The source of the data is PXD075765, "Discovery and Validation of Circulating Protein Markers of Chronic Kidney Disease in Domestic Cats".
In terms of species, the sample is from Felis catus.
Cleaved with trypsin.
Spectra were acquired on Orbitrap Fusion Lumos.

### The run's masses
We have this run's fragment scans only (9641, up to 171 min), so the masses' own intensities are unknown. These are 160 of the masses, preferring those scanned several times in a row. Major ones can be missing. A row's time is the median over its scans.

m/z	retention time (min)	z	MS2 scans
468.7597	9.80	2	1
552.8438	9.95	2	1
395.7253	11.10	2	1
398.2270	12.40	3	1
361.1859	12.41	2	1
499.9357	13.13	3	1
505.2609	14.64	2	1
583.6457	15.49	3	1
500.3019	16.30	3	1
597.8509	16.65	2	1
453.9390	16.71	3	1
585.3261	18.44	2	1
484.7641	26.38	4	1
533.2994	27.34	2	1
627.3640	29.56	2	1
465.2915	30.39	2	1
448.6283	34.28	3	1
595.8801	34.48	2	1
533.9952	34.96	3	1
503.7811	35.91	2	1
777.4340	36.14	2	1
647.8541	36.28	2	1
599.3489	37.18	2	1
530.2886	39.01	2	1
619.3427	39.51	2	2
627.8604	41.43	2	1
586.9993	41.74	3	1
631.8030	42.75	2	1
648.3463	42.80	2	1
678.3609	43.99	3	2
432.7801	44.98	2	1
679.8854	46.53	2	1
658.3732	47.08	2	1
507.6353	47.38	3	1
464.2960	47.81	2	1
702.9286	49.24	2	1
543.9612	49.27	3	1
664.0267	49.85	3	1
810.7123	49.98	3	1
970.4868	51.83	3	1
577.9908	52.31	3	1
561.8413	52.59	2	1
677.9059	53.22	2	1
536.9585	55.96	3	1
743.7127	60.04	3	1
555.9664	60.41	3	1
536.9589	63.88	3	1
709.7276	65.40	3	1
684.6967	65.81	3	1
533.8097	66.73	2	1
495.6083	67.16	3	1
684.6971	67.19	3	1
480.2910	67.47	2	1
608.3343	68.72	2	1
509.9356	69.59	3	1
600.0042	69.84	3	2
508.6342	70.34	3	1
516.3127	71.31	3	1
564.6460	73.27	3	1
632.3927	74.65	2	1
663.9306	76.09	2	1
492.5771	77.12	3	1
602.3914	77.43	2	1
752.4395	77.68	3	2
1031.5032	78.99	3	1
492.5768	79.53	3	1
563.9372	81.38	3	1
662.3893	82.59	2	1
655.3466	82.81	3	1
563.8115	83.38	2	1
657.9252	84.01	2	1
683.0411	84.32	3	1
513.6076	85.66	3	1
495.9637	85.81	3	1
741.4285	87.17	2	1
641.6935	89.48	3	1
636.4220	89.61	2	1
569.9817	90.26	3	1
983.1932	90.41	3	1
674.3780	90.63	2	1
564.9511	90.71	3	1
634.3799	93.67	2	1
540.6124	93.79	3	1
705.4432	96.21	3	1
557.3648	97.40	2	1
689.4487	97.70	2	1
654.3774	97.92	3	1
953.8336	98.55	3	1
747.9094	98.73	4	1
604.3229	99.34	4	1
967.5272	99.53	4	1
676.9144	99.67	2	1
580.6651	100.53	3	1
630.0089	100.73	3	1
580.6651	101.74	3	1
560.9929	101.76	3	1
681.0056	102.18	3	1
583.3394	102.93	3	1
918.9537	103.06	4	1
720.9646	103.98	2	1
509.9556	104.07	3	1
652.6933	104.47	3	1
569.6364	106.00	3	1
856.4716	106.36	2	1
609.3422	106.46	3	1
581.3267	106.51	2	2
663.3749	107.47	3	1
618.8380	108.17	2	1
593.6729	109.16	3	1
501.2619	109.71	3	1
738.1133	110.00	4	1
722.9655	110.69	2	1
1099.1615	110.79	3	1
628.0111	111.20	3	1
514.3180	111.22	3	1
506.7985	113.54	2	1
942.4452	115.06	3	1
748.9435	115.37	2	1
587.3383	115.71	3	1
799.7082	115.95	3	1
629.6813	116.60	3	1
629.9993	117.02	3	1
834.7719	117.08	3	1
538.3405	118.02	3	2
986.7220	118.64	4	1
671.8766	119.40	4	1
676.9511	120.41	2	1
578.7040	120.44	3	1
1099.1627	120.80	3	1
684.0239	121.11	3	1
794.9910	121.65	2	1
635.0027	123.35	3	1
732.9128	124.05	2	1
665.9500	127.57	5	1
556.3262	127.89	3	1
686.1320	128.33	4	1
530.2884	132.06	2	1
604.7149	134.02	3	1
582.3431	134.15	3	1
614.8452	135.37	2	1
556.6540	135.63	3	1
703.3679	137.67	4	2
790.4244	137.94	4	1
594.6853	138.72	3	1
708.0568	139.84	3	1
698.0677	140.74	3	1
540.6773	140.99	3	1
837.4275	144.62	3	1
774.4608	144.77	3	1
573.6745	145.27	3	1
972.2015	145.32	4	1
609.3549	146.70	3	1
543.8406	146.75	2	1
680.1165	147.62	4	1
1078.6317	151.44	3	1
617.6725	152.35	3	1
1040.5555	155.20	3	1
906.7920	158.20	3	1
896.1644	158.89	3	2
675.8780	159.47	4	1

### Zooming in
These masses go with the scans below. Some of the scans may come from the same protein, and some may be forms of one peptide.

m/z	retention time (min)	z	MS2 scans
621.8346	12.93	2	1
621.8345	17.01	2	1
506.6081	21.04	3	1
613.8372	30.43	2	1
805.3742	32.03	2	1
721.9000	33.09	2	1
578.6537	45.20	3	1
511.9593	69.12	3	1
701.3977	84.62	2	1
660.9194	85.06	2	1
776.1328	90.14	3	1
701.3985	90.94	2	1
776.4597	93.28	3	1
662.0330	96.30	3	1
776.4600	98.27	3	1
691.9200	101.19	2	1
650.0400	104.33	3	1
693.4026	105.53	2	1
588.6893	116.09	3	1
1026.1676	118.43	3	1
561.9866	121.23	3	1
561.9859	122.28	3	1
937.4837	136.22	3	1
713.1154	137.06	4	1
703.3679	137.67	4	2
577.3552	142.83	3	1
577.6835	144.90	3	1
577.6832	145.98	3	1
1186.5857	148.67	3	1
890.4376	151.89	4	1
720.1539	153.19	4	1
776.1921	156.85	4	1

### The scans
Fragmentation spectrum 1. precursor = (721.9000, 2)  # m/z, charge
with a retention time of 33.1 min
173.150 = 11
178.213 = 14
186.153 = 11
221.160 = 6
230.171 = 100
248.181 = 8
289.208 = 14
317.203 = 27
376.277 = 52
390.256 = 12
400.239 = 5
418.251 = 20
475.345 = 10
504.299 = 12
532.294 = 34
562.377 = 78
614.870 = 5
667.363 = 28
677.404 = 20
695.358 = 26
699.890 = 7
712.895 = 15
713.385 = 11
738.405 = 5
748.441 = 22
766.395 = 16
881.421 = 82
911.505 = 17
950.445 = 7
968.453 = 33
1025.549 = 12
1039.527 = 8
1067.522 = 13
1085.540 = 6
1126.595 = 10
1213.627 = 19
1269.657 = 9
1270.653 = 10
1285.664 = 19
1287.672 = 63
ID: (tmt)-STNYADSVK(tmt) [secure, 99%]
Source protein: Ig-like domain-containing protein (A0ABI7XZV8)
Fragment matches: 230.171 [intact tag]; 289.208 [a1]; 317.203 [b1]; 376.277 [y1]; 390.256 [a2]; 400.239 [b2-H2O]; 418.251 [b2]; 475.345 [y2]; 504.299 [a3]; 532.294 [b3]; 562.377 [y3]; 667.363 [a4]; 677.404 [y4]; 695.358 [b4]; 712.895 [precursor-H2O 2+]; 713.385 [precursor-NH3 2+]; 738.405 [a5]; 748.441 [y5]; 766.395 [b5]; 881.421 [b6]; 911.505 [y6]; 950.445 [b7-H2O]; 968.453 [b7]; 1025.549 [y7]; 1039.527 [a8]; 1067.522 [b8]; 1126.595 [y8]

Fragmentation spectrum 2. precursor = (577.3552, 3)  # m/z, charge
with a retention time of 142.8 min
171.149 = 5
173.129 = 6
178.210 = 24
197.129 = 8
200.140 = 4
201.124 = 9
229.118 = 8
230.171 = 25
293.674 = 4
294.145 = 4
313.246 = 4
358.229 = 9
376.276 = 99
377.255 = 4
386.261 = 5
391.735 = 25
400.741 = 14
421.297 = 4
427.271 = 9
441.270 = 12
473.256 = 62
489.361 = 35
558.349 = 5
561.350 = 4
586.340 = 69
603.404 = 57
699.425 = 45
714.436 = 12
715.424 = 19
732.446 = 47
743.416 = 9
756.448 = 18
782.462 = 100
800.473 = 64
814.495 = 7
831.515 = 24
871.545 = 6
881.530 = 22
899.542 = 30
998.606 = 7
ID: (tmt)-QDLLTVVENLK(tmt) [secure, 99%]
Source protein: Serpin domain-containing protein (SERPING1, A0ABI7Y7Z6)
Fragment matches: 173.129 [TV-CO internal]; 201.124 [TV internal]; 229.118 [DL internal]; 230.171 [intact tag]; 358.229 [b1]; 376.276 [y1]; 473.256 [b2]; 489.361 [y2]; 558.349 [a3]; 586.340 [b3]; 603.404 [y3]; 699.425 [b4]; 714.436 [y4-H2O]; 715.424 [y4-NH3]; 732.446 [y4]; 782.462 [b5-H2O]; 800.473 [b5]; 814.495 [y5-NH3]; 831.515 [y5]; 871.545 [a6]; 881.530 [b6-H2O]; 899.542 [b6]; 998.606 [b7]

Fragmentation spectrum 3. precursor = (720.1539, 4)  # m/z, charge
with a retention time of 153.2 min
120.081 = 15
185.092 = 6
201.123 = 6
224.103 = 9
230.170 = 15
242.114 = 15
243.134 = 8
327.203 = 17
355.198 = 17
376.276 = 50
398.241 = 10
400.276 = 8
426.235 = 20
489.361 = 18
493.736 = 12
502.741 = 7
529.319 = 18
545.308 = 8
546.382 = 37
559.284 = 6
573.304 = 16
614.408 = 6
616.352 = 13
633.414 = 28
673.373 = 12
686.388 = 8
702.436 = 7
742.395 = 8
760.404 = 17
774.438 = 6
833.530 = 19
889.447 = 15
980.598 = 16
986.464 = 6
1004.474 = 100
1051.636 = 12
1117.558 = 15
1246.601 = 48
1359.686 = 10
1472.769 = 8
ID: (tmt)-GIESGSEDLEILPSGLAFISSGLK(tmt) [secure, 99%]
Source protein: Paraoxonase (PON1, A0ABI7WBS0)
Fragment matches: 120.081 [immonium F]; 185.092 [PS internal]; 201.123 [IS internal]; 224.103 [PSG-H2O internal]; 230.170 [intact tag]; 242.114 [PSG internal]; 243.134 [IE internal]; 355.198 [LPSG internal]; 376.276 [y1]; 400.276 [b2]; 426.235 [PSGLA internal]; 489.361 [y2]; 529.319 [b3]; 546.382 [y3]; 573.304 [PSGLAF internal]; 616.352 [b4]; 633.414 [y4]; 673.373 [b5]; 702.436 [y5-H2O]; 742.395 [b6-H2O]; 760.404 [b6]; 833.530 [y6]; 889.447 [b7]; 980.598 [y7]; 986.464 [b8-H2O]; 1004.474 [b8]; 1051.636 [y8]; 1117.558 [b9]; 1246.601 [b10]; 1359.686 [b11]; 1472.769 [b12]

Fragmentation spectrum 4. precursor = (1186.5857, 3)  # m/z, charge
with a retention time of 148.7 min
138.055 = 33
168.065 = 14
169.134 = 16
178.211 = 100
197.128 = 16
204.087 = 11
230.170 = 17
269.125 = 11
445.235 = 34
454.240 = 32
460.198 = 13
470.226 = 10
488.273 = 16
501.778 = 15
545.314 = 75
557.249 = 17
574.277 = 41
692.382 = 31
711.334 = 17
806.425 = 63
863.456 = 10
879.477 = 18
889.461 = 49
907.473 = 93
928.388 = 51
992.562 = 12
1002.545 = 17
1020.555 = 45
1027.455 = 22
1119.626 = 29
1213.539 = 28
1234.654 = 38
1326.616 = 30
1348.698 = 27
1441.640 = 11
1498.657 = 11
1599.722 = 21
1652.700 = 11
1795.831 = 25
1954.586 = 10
ID: (tmt)-SLDFNTLVDNISVDPVTGDLWVGC(cam)HPNGMR [secure, 99%]
Source protein: Paraoxonase (PON1, A0ABI7WBS0)
Fragment matches: 169.134 [PV-CO internal]; 197.128 [PV internal]; 230.170 [intact tag]; 269.125 [PNG internal]; 460.198 [y4-NH3]; 470.226 [PVTGD internal]; 545.314 [b3]; 557.249 [y5-NH3]; 574.277 [y5]; 692.382 [b4]; 711.334 [y6]; 806.425 [b5]; 879.477 [a6]; 889.461 [b6-H2O]; 907.473 [b6]; 928.388 [y8]; 992.562 [a7]; 1002.545 [b7-H2O]; 1020.555 [b7]; 1027.455 [y9]; 1119.626 [b8]; 1213.539 [y10]; 1234.654 [b9]; 1326.616 [y11]; 1348.698 [b10]; 1441.640 [y12]; 1498.657 [y13]; 1599.722 [y14]; 1795.831 [y16]

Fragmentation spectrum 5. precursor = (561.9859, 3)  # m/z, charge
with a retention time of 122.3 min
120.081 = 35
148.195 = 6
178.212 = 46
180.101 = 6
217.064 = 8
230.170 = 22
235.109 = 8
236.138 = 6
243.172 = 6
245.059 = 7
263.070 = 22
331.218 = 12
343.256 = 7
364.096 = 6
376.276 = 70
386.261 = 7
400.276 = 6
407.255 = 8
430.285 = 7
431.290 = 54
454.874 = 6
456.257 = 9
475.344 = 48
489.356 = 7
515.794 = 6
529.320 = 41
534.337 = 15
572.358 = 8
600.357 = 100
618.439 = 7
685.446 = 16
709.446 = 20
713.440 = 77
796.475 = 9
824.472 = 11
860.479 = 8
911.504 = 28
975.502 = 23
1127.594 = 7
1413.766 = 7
ID: (tmt)-LGEALM(ox)DFSVK(tmt) [secure, 99%]
Source protein: Serpin domain-containing protein (SERPING1, A0ABI7Y7Z6)
Fragment matches: 120.081 [immonium F]; 230.170 [intact tag]; 235.109 [FS internal]; 263.070 [M(ox)D internal]; 343.256 [b1]; 376.276 [y1]; 400.276 [b2]; 475.344 [y2]; 529.320 [b3]; 572.358 [a4]; 600.357 [b4]; 685.446 [a5]; 709.446 [y4]; 713.440 [b5]; 796.475 [b6-CH4SO]; 824.472 [y5]; 860.479 [b6]; 911.504 [b7-CH4SO]; 975.502 [b7]

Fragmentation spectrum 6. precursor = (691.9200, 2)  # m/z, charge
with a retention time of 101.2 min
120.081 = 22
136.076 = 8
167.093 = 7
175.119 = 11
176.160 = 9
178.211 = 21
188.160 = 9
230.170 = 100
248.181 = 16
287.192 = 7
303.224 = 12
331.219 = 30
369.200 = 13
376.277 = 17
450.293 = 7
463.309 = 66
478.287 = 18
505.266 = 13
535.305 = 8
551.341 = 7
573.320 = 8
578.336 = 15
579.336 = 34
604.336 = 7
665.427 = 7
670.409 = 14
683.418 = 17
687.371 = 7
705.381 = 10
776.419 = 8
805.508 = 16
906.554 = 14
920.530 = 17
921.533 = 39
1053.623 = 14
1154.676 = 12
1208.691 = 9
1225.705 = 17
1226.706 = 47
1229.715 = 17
ID: (tmt)-TFTLLDSK(tmt) [secure, 99%]
Source protein: Peptidoglycan recognition protein 2 (PGLYRP2, A0ABI8A178)
Fragment matches: 120.081 [immonium F]; 230.170 [intact tag]; 303.224 [a1]; 331.219 [b1]; 376.277 [y1]; 450.293 [a2]; 463.309 [y2]; 478.287 [b2]; 551.341 [a3]; 578.336 [y3]; 579.336 [b3]; 805.508 [b5]; 920.530 [b6]

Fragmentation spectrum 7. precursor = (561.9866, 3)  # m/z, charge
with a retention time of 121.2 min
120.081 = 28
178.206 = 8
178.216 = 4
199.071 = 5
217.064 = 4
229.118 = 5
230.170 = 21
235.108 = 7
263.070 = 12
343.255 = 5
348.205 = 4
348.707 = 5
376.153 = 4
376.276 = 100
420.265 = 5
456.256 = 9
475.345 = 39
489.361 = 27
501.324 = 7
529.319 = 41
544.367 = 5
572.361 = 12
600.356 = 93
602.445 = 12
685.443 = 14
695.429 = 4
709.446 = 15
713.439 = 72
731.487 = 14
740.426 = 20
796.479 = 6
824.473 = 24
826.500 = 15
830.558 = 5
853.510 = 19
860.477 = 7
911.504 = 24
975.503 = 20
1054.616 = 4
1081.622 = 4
Same precursor as scan 5. The peaks in common include scan 5's b4, b5, b6, b7, y1, y2, y4 and y5.
ID: (tmt)-LGEALM(ox)DFSVK(tmt) [secure, 99%]
Source protein: Serpin domain-containing protein (SERPING1, A0ABI7Y7Z6)
Fragment matches: 120.081 [immonium F]; 230.170 [intact tag]; 235.108 [FS internal]; 263.070 [M(ox)D internal]; 343.255 [b1]; 376.153 [LM(ox)D internal]; 376.276 [y1]; 475.345 [y2]; 501.324 [a3]; 529.319 [b3]; 544.367 [y3-H2O]; 572.361 [a4]; 600.356 [b4]; 685.443 [a5]; 695.429 [b5-H2O]; 709.446 [y4]; 713.439 [b5]; 796.479 [b6-CH4SO]; 824.473 [y5]; 860.477 [b6]; 911.504 [b7-CH4SO]; 975.503 [b7]

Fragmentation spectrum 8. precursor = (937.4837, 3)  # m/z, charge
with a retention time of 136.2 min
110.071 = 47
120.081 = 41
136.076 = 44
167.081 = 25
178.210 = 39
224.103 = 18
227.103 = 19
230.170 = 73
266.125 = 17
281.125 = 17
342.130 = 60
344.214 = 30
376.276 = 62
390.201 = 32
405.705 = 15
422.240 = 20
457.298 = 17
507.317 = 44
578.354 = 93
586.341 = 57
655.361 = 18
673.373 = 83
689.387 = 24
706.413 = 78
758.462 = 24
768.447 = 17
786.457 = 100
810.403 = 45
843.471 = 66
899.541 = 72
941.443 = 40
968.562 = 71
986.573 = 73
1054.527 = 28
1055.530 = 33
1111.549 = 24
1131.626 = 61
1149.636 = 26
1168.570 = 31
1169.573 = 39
ID: (tmt)-NLESLLSYPEDFAC(cam)VHQAMK(tmt) [secure, 99%]
Source protein: Serpin domain-containing protein (SERPING1, A0ABI7Y7Z6)
Fragment matches: 110.071 [immonium H]; 120.081 [immonium F]; 136.076 [immonium Y]; 227.103 [PE internal]; 230.170 [intact tag]; 266.125 [HQ internal]; 342.130 [PED internal]; 344.214 [b1]; 376.276 [y1]; 422.240 [y5 2+]; 457.298 [b2]; 507.317 [y2]; 578.354 [y3]; 586.341 [b3]; 655.361 [b4-H2O]; 673.373 [b4]; 689.387 [y4-NH3]; 706.413 [y4]; 758.462 [a5]; 768.447 [b5-H2O]; 786.457 [b5]; 843.471 [y5]; 899.541 [b6]; 968.562 [b7-H2O]; 986.573 [b7]; 1131.626 [b8-H2O]; 1149.636 [b8]; 1168.570 [y18-H2O 2+]

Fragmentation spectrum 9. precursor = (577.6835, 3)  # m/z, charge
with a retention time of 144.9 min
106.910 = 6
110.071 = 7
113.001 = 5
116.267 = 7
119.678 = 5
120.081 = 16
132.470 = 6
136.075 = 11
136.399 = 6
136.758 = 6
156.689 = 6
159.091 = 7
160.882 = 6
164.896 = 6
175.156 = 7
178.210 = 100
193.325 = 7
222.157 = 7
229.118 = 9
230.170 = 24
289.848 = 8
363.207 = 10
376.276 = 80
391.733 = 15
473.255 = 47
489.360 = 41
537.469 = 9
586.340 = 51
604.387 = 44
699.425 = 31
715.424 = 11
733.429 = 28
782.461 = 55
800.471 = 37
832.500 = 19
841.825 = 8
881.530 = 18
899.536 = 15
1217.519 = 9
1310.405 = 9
Against scan 2, this peptide measures about 0.98 Da heavier. Shared peaks include scan 2's b2, b3, b4, b5, b6, y1 and y2. Moved by the same mass: that scan's y3 to 604.387, y4 to 733.429, y5 to 832.500.
ID: (tmt)-QDLLTVVEN(deam)LK(tmt) [secure, 99%]
Source protein: Serpin domain-containing protein (SERPING1, A0ABI7Y7Z6)
Fragment matches: 229.118 [DL internal]; 230.170 [intact tag]; 376.276 [y1]; 473.255 [b2]; 489.360 [y2]; 586.340 [b3]; 604.387 [y3]; 699.425 [b4]; 715.424 [y4-H2O]; 733.429 [y4]; 782.461 [b5-H2O]; 800.471 [b5]; 832.500 [y5]; 881.530 [b6-H2O]; 899.536 [b6]

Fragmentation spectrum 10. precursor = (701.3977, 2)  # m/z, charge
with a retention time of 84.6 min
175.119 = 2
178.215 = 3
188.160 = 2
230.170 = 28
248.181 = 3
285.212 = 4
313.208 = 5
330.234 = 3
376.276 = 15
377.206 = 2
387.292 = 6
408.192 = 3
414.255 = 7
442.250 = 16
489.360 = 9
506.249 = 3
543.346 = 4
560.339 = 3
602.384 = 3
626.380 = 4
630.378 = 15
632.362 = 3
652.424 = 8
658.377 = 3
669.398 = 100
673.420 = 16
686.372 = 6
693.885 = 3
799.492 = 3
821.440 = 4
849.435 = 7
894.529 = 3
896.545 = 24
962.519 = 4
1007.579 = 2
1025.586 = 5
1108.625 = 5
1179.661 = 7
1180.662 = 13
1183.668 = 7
ID: (tmt)-M(ox)EPFYLK(tmt) [secure, 99%]
Source protein: Serpin domain-containing protein (SERPING1, A0ABI7Y7Z6)
Fragment matches: 230.170 [intact tag]; 376.276 [y1]; 377.206 [b1]; 442.250 [b2-CH4SO]; 489.360 [y2]; 506.249 [b2]; 652.424 [y3]; 669.398 [precursor-CH4SO 2+]; 686.372 [b4-CH4SO]; 799.492 [y4]; 849.435 [b5-CH4SO]; 896.545 [y5]; 962.519 [b6-CH4SO]; 1007.579 [y6-H2O]; 1025.586 [y6]

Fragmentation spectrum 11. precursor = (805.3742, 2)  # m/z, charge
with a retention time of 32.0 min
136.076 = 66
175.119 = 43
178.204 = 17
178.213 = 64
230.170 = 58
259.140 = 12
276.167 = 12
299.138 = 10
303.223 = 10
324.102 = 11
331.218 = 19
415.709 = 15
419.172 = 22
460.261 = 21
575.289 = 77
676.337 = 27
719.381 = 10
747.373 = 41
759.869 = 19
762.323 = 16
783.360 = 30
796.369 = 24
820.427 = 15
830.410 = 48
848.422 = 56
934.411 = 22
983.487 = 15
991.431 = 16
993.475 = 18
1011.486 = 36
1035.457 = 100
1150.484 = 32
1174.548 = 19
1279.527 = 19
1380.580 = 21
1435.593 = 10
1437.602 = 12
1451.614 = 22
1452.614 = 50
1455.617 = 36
ID: (tmt)-TEDTATYYC(cam)TR [secure, 99%]
Source protein: IgH variable region (A0A291NGT6)
Fragment matches: 136.076 [immonium Y]; 175.119 [y1]; 230.170 [intact tag]; 259.140 [y2-NH3]; 276.167 [y2]; 303.223 [a1]; 324.102 [YC(cam) internal]; 331.218 [b1]; 419.172 [y3-NH3]; 460.261 [b2]; 575.289 [b3]; 676.337 [b4]; 719.381 [a5]; 747.373 [b5]; 762.323 [y5]; 796.369 [precursor-H2O 2+]; 820.427 [a6]; 830.410 [b6-H2O]; 848.422 [b6]; 934.411 [y7]; 983.487 [a7]; 993.475 [b7-H2O]; 1011.486 [b7]; 1035.457 [y8]; 1150.484 [y9]; 1174.548 [b8]; 1279.527 [y10]

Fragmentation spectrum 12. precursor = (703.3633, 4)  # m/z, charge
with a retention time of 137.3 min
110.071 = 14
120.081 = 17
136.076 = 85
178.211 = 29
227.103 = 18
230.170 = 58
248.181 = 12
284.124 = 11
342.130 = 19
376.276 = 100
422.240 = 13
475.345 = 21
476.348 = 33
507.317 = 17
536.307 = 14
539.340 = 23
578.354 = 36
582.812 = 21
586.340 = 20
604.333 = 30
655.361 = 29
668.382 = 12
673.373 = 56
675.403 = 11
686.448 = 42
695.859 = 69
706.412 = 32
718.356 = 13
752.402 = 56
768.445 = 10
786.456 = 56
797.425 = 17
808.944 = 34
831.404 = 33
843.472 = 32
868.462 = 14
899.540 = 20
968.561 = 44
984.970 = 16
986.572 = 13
Same neutral mass as scan 8, at another charge. Recurring here: scan 8's b6, b7, y1, y2, y3, y4, y5 and y5 2+.
ID: (tmt)-NLESLLSYPEDFAC(cam)VHQAMK(tmt) [secure, 99%]
Source protein: Serpin domain-containing protein (SERPING1, A0ABI7Y7Z6)
Fragment matches: 110.071 [immonium H]; 120.081 [immonium F]; 136.076 [immonium Y]; 227.103 [PE internal]; 230.170 [intact tag]; 342.130 [PED internal]; 376.276 [y1]; 422.240 [y5 2+]; 507.317 [y2]; 578.354 [y3]; 586.340 [b3]; 655.361 [b4-H2O]; 673.373 [b4]; 706.412 [y4]; 718.356 [y10 2+]; 768.445 [b5-H2O]; 786.456 [b5]; 831.404 [y12 2+]; 843.472 [y5]; 899.540 [b6]; 968.561 [b7-H2O]; 986.572 [b7]

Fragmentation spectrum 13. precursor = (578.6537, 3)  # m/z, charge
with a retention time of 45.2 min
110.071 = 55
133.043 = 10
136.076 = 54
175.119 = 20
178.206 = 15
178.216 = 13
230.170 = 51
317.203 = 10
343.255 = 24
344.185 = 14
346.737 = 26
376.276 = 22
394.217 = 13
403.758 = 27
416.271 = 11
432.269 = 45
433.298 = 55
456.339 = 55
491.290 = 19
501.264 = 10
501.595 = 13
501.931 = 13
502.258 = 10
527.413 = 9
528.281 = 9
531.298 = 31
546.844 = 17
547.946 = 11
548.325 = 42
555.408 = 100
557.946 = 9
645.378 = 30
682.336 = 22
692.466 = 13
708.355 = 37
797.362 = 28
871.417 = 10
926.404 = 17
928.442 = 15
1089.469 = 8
ID: (tmt)-LIVHNGYC(cam)DGK(tmt) [secure, 99%]
Source protein: Retinol binding protein 4 (RBP4, M5AXY1)
Fragment matches: 110.071 [immonium H]; 133.043 [immonium C(cam)]; 136.076 [immonium Y]; 230.170 [intact tag]; 343.255 [b1]; 346.737 [b4 2+]; 376.276 [y1]; 403.758 [b5 2+]; 416.271 [y2-NH3]; 432.269 [b6 2+]; 433.298 [y2]; 456.339 [b2]; 527.413 [a3]; 531.298 [y3-NH3]; 548.325 [y3]; 555.408 [b3]; 692.466 [b4]; 708.355 [y4]; 871.417 [y5]; 928.442 [y6]

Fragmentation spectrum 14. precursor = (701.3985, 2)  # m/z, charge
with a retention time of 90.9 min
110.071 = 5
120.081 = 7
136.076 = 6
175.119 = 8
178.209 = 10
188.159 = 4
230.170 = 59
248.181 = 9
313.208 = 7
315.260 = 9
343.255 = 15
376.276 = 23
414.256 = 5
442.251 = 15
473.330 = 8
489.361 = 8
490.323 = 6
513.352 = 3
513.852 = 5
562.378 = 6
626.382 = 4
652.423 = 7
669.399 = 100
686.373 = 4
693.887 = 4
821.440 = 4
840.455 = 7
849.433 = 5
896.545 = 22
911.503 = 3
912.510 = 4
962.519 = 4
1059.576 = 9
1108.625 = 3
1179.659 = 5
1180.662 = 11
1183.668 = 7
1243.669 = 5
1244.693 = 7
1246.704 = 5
Same precursor as scan 10, but 6 min later. Shared peaks include that scan's y1, y2, y3 and y5.
ID: (tmt)-M(ox)EPFYLK(tmt) [secure, 98%]
Source protein: Serpin domain-containing protein (SERPING1, A0ABI7Y7Z6)
Fragment matches: 120.081 [immonium F]; 136.076 [immonium Y]; 230.170 [intact tag]; 376.276 [y1]; 442.251 [b2-CH4SO]; 489.361 [y2]; 652.423 [y3]; 669.399 [precursor-CH4SO 2+]; 686.373 [b4-CH4SO]; 849.433 [b5-CH4SO]; 896.545 [y5]; 962.519 [b6-CH4SO]

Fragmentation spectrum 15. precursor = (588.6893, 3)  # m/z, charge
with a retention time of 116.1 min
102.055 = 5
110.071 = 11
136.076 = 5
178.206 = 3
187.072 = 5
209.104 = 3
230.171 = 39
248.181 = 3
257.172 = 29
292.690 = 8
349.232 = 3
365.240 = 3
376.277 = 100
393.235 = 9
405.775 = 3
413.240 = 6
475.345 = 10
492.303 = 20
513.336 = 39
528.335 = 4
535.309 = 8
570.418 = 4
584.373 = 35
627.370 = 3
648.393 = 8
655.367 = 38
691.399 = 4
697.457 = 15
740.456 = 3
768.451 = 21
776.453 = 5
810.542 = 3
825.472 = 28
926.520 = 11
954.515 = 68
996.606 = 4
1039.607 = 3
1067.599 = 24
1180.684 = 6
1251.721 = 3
ID: (tmt)-YVYIGELLAHK(tmt) [secure, 99%]
Source protein: Paraoxonase (PON1, A0ABI7WBS0)
Fragment matches: 102.055 [immonium E]; 110.071 [immonium H]; 136.076 [immonium Y]; 187.072 [GE internal]; 209.104 [AH internal]; 230.171 [intact tag]; 257.172 [y2 2+]; 292.690 [y3 2+]; 349.232 [y4 2+]; 365.240 [a1]; 376.277 [y1]; 393.235 [b1]; 405.775 [y5 2+]; 413.240 [IGEL internal]; 492.303 [b2]; 513.336 [y2]; 584.373 [y3]; 627.370 [a3]; 655.367 [b3]; 697.457 [y4]; 740.456 [a4]; 768.451 [b4]; 810.542 [y5]; 825.472 [b5]; 926.520 [a6]; 954.515 [b6]; 996.606 [y7]; 1039.607 [a7]; 1067.599 [b7]; 1180.684 [b8]; 1251.721 [b9]

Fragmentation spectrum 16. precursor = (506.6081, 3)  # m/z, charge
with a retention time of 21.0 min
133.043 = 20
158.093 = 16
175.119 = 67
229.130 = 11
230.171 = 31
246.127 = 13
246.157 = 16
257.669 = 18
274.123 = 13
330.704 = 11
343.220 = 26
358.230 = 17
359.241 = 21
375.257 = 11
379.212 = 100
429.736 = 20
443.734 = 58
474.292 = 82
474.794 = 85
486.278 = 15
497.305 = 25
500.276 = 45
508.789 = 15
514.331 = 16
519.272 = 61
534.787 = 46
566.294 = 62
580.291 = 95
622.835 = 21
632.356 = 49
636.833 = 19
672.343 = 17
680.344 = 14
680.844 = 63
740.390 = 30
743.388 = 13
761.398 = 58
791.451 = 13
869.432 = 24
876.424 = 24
ID: (tmt)-QRQDELC(cam)LAR [secure, 99%]
Source protein: Retinol binding protein 4 (RBP4, M5AXY1)
Fragment matches: 133.043 [immonium C(cam)]; 158.093 [y1-NH3]; 175.119 [y1]; 229.130 [y2-NH3]; 230.171 [intact tag]; 246.127 [LC(cam)-CO internal]; 246.157 [y2]; 257.669 [b2 2+]; 274.123 [LC(cam) internal]; 358.230 [b1]; 359.241 [y3]; 379.212 [b4 2+]; 443.734 [b5 2+]; 497.305 [b2-NH3]; 500.276 [b6 2+]; 514.331 [b2]; 519.272 [y4]; 580.291 [b7 2+]; 632.356 [y5]; 636.833 [b8 2+]; 740.390 [b4-NH3]; 743.388 [y6-H2O]; 761.398 [y6]; 869.432 [b5-NH3]; 876.424 [y7]

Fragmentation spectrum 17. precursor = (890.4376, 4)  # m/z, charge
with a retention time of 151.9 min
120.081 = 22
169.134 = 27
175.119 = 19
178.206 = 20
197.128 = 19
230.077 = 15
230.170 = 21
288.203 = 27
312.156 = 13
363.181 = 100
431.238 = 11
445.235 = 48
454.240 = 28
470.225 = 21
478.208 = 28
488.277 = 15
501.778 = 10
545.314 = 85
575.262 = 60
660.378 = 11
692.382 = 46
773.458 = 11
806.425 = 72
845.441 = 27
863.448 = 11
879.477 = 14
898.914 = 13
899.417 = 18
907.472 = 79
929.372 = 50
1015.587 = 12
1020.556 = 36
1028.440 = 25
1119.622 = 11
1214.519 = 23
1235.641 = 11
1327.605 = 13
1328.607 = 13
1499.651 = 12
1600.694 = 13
Relative to scan 4, the neutral mass is about 0.99 Da heavier. Shared peaks include that scan's b3, b4, b5, b6, b7 and b8. Moved by the same mass: scan 4's y5 to 575.262, y8 to 929.372, y9 to 1028.440, y10 to 1214.519, y11 to 1327.605.
ID: (tmt)-SLDFNTLVDNISVDPVTGDLWVGC(cam)HPN(deam)GMR [secure, 99%]
Source protein: Paraoxonase (PON1, A0ABI7WBS0)
Fragment matches: 120.081 [immonium F]; 169.134 [PV-CO internal]; 175.119 [y1]; 197.128 [PV internal]; 230.077 [DN internal]; 230.170 [intact tag]; 312.156 [VDP internal]; 363.181 [y3]; 470.225 [PVTGD internal]; 478.208 [y4]; 545.314 [b3]; 575.262 [y5]; 692.382 [b4]; 806.425 [b5]; 879.477 [a6]; 898.914 [y16 2+]; 899.417 [y16 2+ iso1]; 907.472 [b6]; 929.372 [y8]; 1020.556 [b7]; 1028.440 [y9]; 1119.622 [b8]; 1214.519 [y10]; 1327.605 [y11]; 1328.607 [y11 iso1]; 1499.651 [y13]; 1600.694 [y14]

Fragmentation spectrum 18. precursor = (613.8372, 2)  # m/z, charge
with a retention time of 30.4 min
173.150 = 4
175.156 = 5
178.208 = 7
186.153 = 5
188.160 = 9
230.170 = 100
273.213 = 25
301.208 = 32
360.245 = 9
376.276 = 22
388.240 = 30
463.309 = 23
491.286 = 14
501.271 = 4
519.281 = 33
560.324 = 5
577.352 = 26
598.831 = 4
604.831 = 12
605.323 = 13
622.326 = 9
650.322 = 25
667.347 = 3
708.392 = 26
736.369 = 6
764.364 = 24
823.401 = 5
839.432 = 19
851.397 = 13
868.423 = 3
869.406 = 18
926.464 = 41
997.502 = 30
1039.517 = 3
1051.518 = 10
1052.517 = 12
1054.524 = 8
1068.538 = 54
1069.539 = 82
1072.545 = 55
ID: (tmt)-ASMMNSK(tmt) [secure, 99%]
Source protein: Serpin domain-containing protein (SERPING1, A0ABI7Y7Z6)
Fragment matches: 230.170 [intact tag]; 273.213 [a1]; 301.208 [b1]; 360.245 [a2]; 376.276 [y1]; 388.240 [b2]; 463.309 [y2]; 491.286 [a3]; 501.271 [b3-H2O]; 519.281 [b3]; 560.324 [y3-NH3]; 577.352 [y3]; 604.831 [precursor-H2O 2+]; 605.323 [precursor-NH3 2+]; 622.326 [a4]; 650.322 [b4]; 708.392 [y4]; 736.369 [a5]; 764.364 [b5]; 823.401 [a6]; 839.432 [y5]; 851.397 [b6]; 926.464 [y6]

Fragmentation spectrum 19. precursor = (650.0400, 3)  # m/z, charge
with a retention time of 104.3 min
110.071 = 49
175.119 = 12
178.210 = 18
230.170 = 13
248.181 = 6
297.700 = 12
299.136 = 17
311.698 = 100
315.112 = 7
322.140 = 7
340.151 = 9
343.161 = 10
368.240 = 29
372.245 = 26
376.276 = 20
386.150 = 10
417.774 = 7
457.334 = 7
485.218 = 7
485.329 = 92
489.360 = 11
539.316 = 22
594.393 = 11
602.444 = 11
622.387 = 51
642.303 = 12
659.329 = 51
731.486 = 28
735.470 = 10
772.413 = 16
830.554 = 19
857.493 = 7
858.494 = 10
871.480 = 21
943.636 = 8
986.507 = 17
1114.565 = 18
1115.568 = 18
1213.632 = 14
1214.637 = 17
ID: (tmt)-AALHIVQDVLPGC(cam)AVR [secure, 99%]
Source protein: Peptidoglycan recognition protein 2 (PGLYRP2, A0ABI8A178)
Fragment matches: 110.071 [immonium H]; 175.119 [y1]; 230.170 [intact tag]; 311.698 [b4 2+]; 315.112 [PGC(cam) internal]; 343.161 [VQD internal]; 368.240 [b5 2+]; 372.245 [b2]; 386.150 [PGC(cam)A internal]; 417.774 [b6 2+]; 457.334 [a3]; 485.218 [PGC(cam)AV internal]; 485.329 [b3]; 539.316 [b8 2+]; 594.393 [a4]; 622.387 [b4]; 642.303 [y6-NH3]; 659.329 [y6]; 735.470 [b5]; 772.413 [y7]; 871.480 [y8]; 986.507 [y9]; 1114.565 [y10]; 1115.568 [y10 iso1]; 1213.632 [y11]; 1214.637 [y11 iso1]

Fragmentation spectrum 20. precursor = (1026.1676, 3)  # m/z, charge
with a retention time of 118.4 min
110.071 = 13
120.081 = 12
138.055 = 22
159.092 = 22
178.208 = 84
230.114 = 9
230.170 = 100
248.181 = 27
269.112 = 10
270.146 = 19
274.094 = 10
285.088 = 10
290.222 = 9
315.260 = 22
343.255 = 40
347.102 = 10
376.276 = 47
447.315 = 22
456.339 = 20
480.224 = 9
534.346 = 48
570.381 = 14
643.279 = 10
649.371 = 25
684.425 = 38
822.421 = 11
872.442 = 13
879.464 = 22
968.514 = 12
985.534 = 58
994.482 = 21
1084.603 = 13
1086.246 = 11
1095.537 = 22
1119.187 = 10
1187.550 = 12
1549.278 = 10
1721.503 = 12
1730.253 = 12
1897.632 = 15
ID: (tmt)-LLNNWDVC(cam)ADM(ox)VGTFTDTEDSAK(tmt) [probable, 90%]
Source protein: Retinol binding protein 4 (RBP4, M5AXY1)
Fragment matches: 120.081 [immonium F]; 159.092 [immonium W]; 230.170 [intact tag]; 315.260 [a1]; 343.255 [b1]; 347.102 [C(cam)AD internal]; 376.276 [y1]; 447.315 [y2]; 456.339 [b2]; 534.346 [y3]; 570.381 [b3]; 649.371 [y4]; 684.425 [b4]; 879.464 [y6]; 968.514 [b6-NH3]; 985.534 [b6]; 994.482 [y7]; 1084.603 [b7]; 1095.537 [y8]

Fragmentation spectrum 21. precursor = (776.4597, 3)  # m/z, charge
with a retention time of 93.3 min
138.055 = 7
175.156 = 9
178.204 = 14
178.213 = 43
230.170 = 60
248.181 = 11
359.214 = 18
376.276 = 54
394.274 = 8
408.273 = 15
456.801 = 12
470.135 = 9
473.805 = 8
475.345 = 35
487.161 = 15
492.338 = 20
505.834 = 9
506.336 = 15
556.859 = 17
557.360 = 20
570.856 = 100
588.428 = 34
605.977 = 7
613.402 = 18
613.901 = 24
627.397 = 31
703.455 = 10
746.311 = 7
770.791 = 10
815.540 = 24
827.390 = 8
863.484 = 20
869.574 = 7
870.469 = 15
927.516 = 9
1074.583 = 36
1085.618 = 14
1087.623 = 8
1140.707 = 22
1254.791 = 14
ID: (tmt)-EVK(tmt)PVELPNC(cam)N(deam)LVK(tmt) [secure, 99%]
Source protein: Paraoxonase (PON1, A0ABI7WBS0)
Fragment matches: 230.170 [intact tag]; 359.214 [b1]; 376.276 [y1]; 408.273 [b3 2+]; 456.801 [b4 2+]; 475.345 [y2]; 487.161 [PNC(cam)N(deam) internal]; 506.336 [b5 2+]; 570.856 [b6 2+]; 588.428 [y3]; 627.397 [b7 2+]; 703.455 [y4]; 770.791 [precursor-NH3 3+]; 815.540 [b3]; 863.484 [y5]; 870.469 [b11 2+]; 1074.583 [y7]; 1140.707 [b6]

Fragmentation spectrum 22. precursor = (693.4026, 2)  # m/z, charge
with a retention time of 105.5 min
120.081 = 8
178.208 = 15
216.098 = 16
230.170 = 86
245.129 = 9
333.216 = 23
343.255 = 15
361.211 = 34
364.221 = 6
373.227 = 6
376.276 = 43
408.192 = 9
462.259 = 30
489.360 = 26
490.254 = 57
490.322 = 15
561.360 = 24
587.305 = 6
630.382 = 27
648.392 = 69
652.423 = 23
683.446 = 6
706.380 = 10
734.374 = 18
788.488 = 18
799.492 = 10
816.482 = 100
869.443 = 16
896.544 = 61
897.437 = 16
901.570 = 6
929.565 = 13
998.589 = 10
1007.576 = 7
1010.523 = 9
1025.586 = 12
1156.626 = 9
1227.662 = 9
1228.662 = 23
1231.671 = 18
Compared with scan 10, the neutral mass is about 15.99 Da lighter. Shared peaks include that scan's y1, y2, y3, y4, y5 and y6. Moved by the same mass: that scan's b1 to 361.211, b2 to 490.254.
ID: (tmt)-MEPFYLK(tmt) [secure, 99%]
Source protein: Serpin domain-containing protein (SERPING1, A0ABI7Y7Z6)
Fragment matches: 120.081 [immonium F]; 230.170 [intact tag]; 245.129 [PF internal]; 333.216 [a1]; 361.211 [b1]; 376.276 [y1]; 408.192 [PFY internal]; 462.259 [a2]; 489.360 [y2]; 490.254 [b2]; 587.305 [b3]; 652.423 [y3]; 706.380 [a4]; 734.374 [b4]; 799.492 [y4]; 869.443 [a5]; 896.544 [y5]; 897.437 [b5]; 1007.576 [y6-H2O]; 1010.523 [b6]; 1025.586 [y6]

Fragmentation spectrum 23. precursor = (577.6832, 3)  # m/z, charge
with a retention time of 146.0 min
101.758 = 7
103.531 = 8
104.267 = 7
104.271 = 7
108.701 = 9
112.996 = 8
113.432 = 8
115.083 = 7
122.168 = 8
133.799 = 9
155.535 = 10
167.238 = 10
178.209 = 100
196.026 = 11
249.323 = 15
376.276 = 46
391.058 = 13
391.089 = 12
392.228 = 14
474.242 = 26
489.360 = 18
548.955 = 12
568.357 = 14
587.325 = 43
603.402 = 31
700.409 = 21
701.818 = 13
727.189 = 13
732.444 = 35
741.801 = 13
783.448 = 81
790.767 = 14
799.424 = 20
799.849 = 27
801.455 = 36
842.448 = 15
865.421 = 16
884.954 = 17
Relative to scan 2, this peptide measures about 0.98 Da heavier. The peaks in common include that scan's y1, y2, y3 and y4. Shifted by that mass: that scan's b2 to 474.242, b3 to 587.325, b4 to 700.409, b5 to 801.455.
ID: (tmt)-Q(deam)DLLTVVENLK(tmt) [secure, 98%]
Source protein: Serpin domain-containing protein (SERPING1, A0ABI7Y7Z6)
Fragment matches: 376.276 [y1]; 474.242 [b2]; 489.360 [y2]; 587.325 [b3]; 603.402 [y3]; 700.409 [b4]; 732.444 [y4]; 783.448 [b5-H2O]; 801.455 [b5]

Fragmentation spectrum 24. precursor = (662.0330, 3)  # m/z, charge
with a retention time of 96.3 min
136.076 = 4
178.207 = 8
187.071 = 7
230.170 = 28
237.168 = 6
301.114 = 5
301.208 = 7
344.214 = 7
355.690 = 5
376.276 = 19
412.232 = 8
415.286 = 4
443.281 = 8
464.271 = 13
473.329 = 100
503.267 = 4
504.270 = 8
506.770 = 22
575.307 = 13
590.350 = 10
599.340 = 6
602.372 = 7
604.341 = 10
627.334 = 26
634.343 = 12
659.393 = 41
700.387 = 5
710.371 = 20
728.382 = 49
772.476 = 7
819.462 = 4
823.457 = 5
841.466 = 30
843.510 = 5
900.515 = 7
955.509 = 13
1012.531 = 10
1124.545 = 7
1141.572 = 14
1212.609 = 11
ID: no confident match

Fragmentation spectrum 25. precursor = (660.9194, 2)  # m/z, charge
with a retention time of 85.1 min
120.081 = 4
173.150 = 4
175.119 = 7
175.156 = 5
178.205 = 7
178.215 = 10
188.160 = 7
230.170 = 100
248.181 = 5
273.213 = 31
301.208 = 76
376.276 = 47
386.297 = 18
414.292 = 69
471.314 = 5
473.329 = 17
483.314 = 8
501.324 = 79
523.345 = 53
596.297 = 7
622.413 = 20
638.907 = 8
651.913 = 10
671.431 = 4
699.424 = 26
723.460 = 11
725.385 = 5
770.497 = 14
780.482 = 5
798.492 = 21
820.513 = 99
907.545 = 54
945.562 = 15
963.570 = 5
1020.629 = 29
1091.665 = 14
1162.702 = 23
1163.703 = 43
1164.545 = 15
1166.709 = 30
ID: (tmt)-ALSPTVFK(tmt) [secure, 99%]
Source protein: Serpin domain-containing protein (SERPING1, A0ABI7Y7Z6)
Fragment matches: 120.081 [immonium F]; 230.170 [intact tag]; 273.213 [a1]; 301.208 [b1]; 376.276 [y1]; 386.297 [a2]; 414.292 [b2]; 473.329 [a3]; 483.314 [b3-H2O]; 501.324 [b3]; 523.345 [y2]; 622.413 [y3]; 651.913 [precursor-H2O 2+]; 671.431 [a5]; 699.424 [b5]; 723.460 [y4]; 770.497 [a6]; 780.482 [b6-H2O]; 798.492 [b6]; 820.513 [y5]; 907.545 [y6]; 945.562 [b7]; 1020.629 [y7]

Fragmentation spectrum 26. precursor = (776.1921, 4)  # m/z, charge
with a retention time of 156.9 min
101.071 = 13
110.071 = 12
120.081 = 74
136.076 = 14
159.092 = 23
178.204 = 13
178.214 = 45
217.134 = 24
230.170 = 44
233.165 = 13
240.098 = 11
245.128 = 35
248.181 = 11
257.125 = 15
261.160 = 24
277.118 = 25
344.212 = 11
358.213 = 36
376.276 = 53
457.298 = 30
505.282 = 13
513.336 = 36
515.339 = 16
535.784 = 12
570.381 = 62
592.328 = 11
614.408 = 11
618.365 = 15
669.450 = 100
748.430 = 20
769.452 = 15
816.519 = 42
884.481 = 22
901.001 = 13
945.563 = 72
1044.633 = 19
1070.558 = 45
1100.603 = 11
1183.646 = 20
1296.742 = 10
ID: (tmt)-NLLVFEVQQPFLFLIWDQQHK(tmt) isolated at M+1 [secure, 99%]
Source protein: Serpin domain-containing protein (SERPING1, A0ABI7Y7Z6)
Fragment matches: 101.071 [immonium Q]; 110.071 [immonium H]; 120.081 [immonium F]; 159.092 [immonium W]; 217.134 [PF-CO internal]; 230.170 [intact tag]; 233.165 [FL-CO internal]; 245.128 [PF internal]; 257.125 [QQ internal]; 261.160 [FL internal]; 277.118 [FE internal]; 344.212 [b1]; 358.213 [PFL internal]; 376.276 [y1]; 457.298 [b2]; 505.282 [PFLF internal]; 513.336 [y2]; 535.784 [y6 2+]; 570.381 [b3]; 592.328 [y7 2+]; 618.365 [PFLFL internal]; 669.450 [b4]; 769.452 [y4]; 816.519 [b5]; 884.481 [y5]; 901.001 [y12 2+]; 945.563 [b6]; 1044.633 [b7]; 1070.558 [y6]; 1183.646 [y7]

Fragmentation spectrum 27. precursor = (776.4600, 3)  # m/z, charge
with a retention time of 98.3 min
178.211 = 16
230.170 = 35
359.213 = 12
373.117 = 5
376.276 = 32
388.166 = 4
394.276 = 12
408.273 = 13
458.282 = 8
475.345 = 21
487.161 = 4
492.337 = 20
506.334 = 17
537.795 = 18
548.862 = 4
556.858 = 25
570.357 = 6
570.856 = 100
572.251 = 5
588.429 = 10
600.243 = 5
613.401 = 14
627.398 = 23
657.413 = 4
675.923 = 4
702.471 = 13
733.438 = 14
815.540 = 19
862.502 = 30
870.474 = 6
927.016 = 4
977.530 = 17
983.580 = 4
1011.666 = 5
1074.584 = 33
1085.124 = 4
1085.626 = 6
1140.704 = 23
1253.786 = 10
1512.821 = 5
Same precursor as scan 21, but 5 min later. A modification may sit on another residue here, which would move the fragments between the two sites. Recurring here: that scan's b6, b6 2+, b7 2+, b11 2+, y1, y2, y3 and y7.
ID: (tmt)-EVK(tmt)PVELPN(deam)C(cam)NLVK(tmt) [secure, 99%]
Source protein: Paraoxonase (PON1, A0ABI7WBS0)
Fragment matches: 230.170 [intact tag]; 359.213 [b1]; 373.117 [PN(deam)C(cam) internal]; 376.276 [y1]; 388.166 [C(cam)NL internal]; 408.273 [b3 2+]; 458.282 [b2]; 475.345 [y2]; 487.161 [PN(deam)C(cam)N internal]; 506.334 [b5 2+]; 537.795 [y7 2+]; 570.856 [b6 2+]; 588.429 [y3]; 600.243 [PN(deam)C(cam)NL internal]; 627.398 [b7 2+]; 675.923 [b8 2+]; 702.471 [y4]; 733.438 [b9 2+]; 815.540 [b3]; 862.502 [y5]; 870.474 [b11 2+]; 927.016 [b12 2+]; 977.530 [y6]; 1011.666 [b5]; 1074.584 [y7]; 1140.704 [b6]; 1253.786 [b7]; 1512.821 [y11]

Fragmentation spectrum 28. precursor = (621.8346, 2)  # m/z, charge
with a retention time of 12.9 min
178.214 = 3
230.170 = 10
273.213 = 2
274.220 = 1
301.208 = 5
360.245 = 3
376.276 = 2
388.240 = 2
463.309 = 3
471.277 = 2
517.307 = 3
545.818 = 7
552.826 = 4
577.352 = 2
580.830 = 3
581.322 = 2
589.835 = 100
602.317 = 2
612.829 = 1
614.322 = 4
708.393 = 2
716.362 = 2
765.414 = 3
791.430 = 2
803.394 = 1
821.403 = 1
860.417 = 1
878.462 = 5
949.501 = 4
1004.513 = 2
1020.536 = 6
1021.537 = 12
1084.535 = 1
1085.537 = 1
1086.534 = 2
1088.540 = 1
Relative to scan 18, the neutral mass is about 15.99 Da heavier. Shared peaks include scan 18's b1, b2, y1, y2, y3 and y4.
ID: (tmt)-ASM(ox)MNSK(tmt) [probable, 85%]; or none of these [outside chance, 15%]
Source protein: Serpin domain-containing protein (SERPING1, A0ABI7Y7Z6)
Fragment matches: 230.170 [intact tag]; 273.213 [a1]; 301.208 [b1]; 360.245 [a2]; 376.276 [y1]; 388.240 [b2]; 463.309 [y2]; 471.277 [b3-CH4SO]; 577.352 [y3]; 589.835 [precursor-CH4SO 2+]; 602.317 [b4-CH4SO]; 612.829 [precursor-H2O 2+]; 708.393 [y4]; 716.362 [b5-CH4SO]; 791.430 [y5-CH4SO]; 803.394 [b6-CH4SO]; 878.462 [y6-CH4SO]

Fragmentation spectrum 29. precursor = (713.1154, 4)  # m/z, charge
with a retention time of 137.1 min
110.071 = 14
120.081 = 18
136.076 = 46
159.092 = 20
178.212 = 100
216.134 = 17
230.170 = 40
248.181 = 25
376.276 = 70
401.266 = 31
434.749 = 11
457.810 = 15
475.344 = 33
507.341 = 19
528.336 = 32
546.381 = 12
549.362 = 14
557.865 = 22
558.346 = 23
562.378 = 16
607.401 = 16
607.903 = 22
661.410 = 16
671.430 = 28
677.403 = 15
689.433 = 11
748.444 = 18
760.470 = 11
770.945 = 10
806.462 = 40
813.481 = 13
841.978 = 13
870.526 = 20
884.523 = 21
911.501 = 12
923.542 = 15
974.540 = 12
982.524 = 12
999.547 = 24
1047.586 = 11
ID: (tmt)-GLQWVAN(deam)IYTDGSSTNYADSVK(tmt) isolated at M+1 [probable, 90%]
Source protein: Ig-like domain-containing protein (A0ABI7XZV8)
Fragment matches: 136.076 [immonium Y]; 159.092 [immonium W]; 230.170 [intact tag]; 376.276 [y1]; 475.344 [y2]; 528.336 [b3]; 562.378 [y3]; 677.403 [y4]; 748.444 [y5]; 813.481 [b5]; 884.523 [b6]; 911.501 [y6]; 982.524 [b7-NH3]; 999.547 [b7]

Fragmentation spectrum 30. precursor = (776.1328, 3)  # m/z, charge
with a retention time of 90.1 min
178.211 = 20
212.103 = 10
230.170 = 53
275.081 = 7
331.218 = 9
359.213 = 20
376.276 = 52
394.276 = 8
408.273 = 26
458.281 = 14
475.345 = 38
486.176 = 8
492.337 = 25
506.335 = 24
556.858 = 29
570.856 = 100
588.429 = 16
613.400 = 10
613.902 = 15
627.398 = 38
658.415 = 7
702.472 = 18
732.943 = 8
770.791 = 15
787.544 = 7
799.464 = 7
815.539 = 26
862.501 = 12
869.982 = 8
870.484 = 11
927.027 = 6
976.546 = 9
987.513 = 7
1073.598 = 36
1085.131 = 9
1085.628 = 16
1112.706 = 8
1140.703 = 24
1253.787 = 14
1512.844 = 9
Against scan 21, this peptide measures about 0.98 Da lighter. The peaks in common include that scan's b3 2+, b5 2+, b6, b6 2+, b7 2+, y1, y2 and y3. Moved by the same mass, divided by the ion's charge: scan 21's b11 2+ to 869.982, y4 to 702.472, y5 to 862.501, y7 to 1073.598.
ID: (tmt)-EVK(tmt)PVELPNC(cam)NLVK(tmt) [secure, 99%]
Source protein: Paraoxonase (PON1, A0ABI7WBS0)
Fragment matches: 212.103 [PN internal]; 230.170 [intact tag]; 275.081 [NC(cam) internal]; 331.218 [a1]; 359.213 [b1]; 376.276 [y1]; 408.273 [b3 2+]; 458.281 [b2]; 475.345 [y2]; 486.176 [PNC(cam)N internal]; 506.335 [b5 2+]; 570.856 [b6 2+]; 588.429 [y3]; 627.398 [b7 2+]; 702.472 [y4]; 732.943 [b9 2+]; 787.544 [a3]; 815.539 [b3]; 862.501 [y5]; 869.982 [b11 2+]; 870.484 [b11 2+ iso1]; 976.546 [y6]; 1073.598 [y7]; 1112.706 [a6]; 1140.703 [b6]; 1253.787 [b7]

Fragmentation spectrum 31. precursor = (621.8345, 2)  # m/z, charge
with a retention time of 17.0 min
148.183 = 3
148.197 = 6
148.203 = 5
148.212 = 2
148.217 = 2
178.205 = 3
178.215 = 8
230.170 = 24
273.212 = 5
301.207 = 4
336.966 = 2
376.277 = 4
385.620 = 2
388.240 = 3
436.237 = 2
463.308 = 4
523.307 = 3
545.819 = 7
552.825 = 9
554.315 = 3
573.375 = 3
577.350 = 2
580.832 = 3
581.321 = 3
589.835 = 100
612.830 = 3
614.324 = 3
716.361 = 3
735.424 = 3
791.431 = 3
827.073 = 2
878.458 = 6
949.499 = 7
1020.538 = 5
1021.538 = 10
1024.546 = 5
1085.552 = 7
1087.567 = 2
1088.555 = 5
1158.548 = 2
Same precursor as scan 28, but 4 min later. Shared peaks include that scan's b1, b2, y1, y2 and y3.
ID: (tmt)-ASM(ox)MNSK(tmt) [uncertain, 50%]; or (tmt)-ASMM(ox)NSK(tmt) [outside chance, 35%]
Source protein: Serpin domain-containing protein (SERPING1, A0ABI7Y7Z6)
Fragment matches (best match): 230.170 [intact tag]; 273.212 [a1]; 301.207 [b1]; 376.277 [y1]; 388.240 [b2]; 463.308 [y2]; 577.350 [y3]; 589.835 [precursor-CH4SO 2+]; 612.830 [precursor-H2O 2+]; 716.361 [b5-CH4SO]; 791.431 [y5-CH4SO]; 878.458 [y6-CH4SO]

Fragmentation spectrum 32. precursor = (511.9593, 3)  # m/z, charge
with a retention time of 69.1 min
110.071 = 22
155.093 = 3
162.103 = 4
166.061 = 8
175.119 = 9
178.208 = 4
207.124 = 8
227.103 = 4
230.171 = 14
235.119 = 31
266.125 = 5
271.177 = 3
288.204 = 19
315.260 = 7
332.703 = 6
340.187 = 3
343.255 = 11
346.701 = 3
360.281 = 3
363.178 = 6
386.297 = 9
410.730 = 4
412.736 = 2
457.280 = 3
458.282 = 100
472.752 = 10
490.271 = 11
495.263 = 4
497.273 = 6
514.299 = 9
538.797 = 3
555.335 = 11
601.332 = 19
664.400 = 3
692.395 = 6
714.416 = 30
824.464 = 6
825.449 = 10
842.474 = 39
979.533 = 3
ID: (tmt)-LDPHQLSPELR [secure, 99%]
Source protein: Peptidoglycan recognition protein 2 (PGLYRP2, A0ABI8A178)
Fragment matches: 110.071 [immonium H]; 175.119 [y1]; 207.124 [PH-CO internal]; 227.103 [PE internal]; 230.171 [intact tag]; 235.119 [PH internal]; 266.125 [HQ internal]; 271.177 [y2-NH3]; 288.204 [y2]; 315.260 [a1]; 340.187 [PEL internal]; 343.255 [b1]; 346.701 [b4 2+]; 363.178 [PHQ internal]; 410.730 [b5 2+]; 412.736 [y7-H2O 2+]; 458.282 [b2]; 490.271 [y8 2+]; 497.273 [y4-NH3]; 514.299 [y4]; 538.797 [y9 2+]; 555.335 [b3]; 601.332 [y5]; 664.400 [a4]; 692.395 [b4]; 714.416 [y6]; 824.464 [y7-H2O]; 825.449 [y7-NH3]; 842.474 [y7]; 979.533 [y8]

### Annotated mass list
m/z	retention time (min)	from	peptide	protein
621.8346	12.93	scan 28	(tmt)-ASM(ox)MNSK(tmt)	SERPING1
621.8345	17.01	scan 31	(tmt)-ASM(ox)MNSK(tmt) (site uncertain)	SERPING1
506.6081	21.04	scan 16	(tmt)-QRQDELC(cam)LAR	RBP4
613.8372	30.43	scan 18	(tmt)-ASMMNSK(tmt)	SERPING1
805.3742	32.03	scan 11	(tmt)-TEDTATYYC(cam)TR	IgH variable region (A0A291NGT6)
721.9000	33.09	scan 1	(tmt)-STNYADSVK(tmt)	Ig-like domain-containing protein (A0ABI7XZV8)
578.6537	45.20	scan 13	(tmt)-LIVHNGYC(cam)DGK(tmt)	RBP4
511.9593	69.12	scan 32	(tmt)-LDPHQLSPELR	PGLYRP2
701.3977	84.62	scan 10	(tmt)-M(ox)EPFYLK(tmt)	SERPING1
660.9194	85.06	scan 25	(tmt)-ALSPTVFK(tmt)	SERPING1
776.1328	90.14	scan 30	(tmt)-EVK(tmt)PVELPNC(cam)NLVK(tmt)	PON1
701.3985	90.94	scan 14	(tmt)-M(ox)EPFYLK(tmt)	SERPING1
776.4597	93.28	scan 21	(tmt)-EVK(tmt)PVELPNC(cam)N(deam)LVK(tmt)	PON1
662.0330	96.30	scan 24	no label	-
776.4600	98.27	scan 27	(tmt)-EVK(tmt)PVELPN(deam)C(cam)NLVK(tmt)	PON1
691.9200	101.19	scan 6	(tmt)-TFTLLDSK(tmt)	PGLYRP2
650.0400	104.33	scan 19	(tmt)-AALHIVQDVLPGC(cam)AVR	PGLYRP2
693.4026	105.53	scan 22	(tmt)-MEPFYLK(tmt)	SERPING1
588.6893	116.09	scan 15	(tmt)-YVYIGELLAHK(tmt)	PON1
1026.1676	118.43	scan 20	(tmt)-LLNNWDVC(cam)ADM(ox)VGTFTDTEDSAK(tmt)	RBP4
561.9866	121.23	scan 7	(tmt)-LGEALM(ox)DFSVK(tmt)	SERPING1
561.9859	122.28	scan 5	(tmt)-LGEALM(ox)DFSVK(tmt)	SERPING1
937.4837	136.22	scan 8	(tmt)-NLESLLSYPEDFAC(cam)VHQAMK(tmt)	SERPING1
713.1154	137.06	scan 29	(tmt)-GLQWVAN(deam)IYTDGSSTNYADSVK(tmt) isolated at M+1	Ig-like domain-containing protein (A0ABI7XZV8)
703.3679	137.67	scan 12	(tmt)-NLESLLSYPEDFAC(cam)VHQAMK(tmt)	SERPING1
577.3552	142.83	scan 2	(tmt)-QDLLTVVENLK(tmt)	SERPING1
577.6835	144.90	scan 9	(tmt)-QDLLTVVEN(deam)LK(tmt)	SERPING1
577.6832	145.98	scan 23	(tmt)-Q(deam)DLLTVVENLK(tmt)	SERPING1
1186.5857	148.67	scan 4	(tmt)-SLDFNTLVDNISVDPVTGDLWVGC(cam)HPNGMR	PON1
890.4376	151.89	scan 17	(tmt)-SLDFNTLVDNISVDPVTGDLWVGC(cam)HPN(deam)GMR	PON1
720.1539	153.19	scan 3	(tmt)-GIESGSEDLEILPSGLAFISSGLK(tmt)	PON1
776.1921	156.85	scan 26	(tmt)-NLLVFEVQQPFLFLIWDQQHK(tmt) isolated at M+1	SERPING1

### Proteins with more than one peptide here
- Scans 1 and 29: 2 peptides of Ig-like domain-containing protein (A0ABI7XZV8). These scans cover residues 63-84 of its 121 residues.
- Scans 2, 5, 7, 8, 9, 10, 12, 14, 18, 22, 23, 25, 26, 28 and 31: 7 peptides of Serpin domain-containing protein (SERPING1, A0ABI7Y7Z6). These scans cover residues 154-164, 204-223, 322-328, 334-340, 385-392, 419-429 and 479-499 of its 512 residues.
- Scans 3, 4, 15, 17, 21, 27 and 30: 4 peptides of Paraoxonase (PON1, A0ABI7WBS0). These scans cover residues 33-70, 234-244 and 261-290 of its 333 residues.
- Scans 6, 19 and 32: 3 peptides of Peptidoglycan recognition protein 2 (PGLYRP2, A0ABI8A178). These scans cover residues 91-101, 286-293 and 523-538 of its 605 residues.
- Scans 13, 16 and 20: 3 peptides of Retinol binding protein 4 (RBP4, M5AXY1). These scans cover residues 81-103, 172-181 and 185-195 of its 201 residues.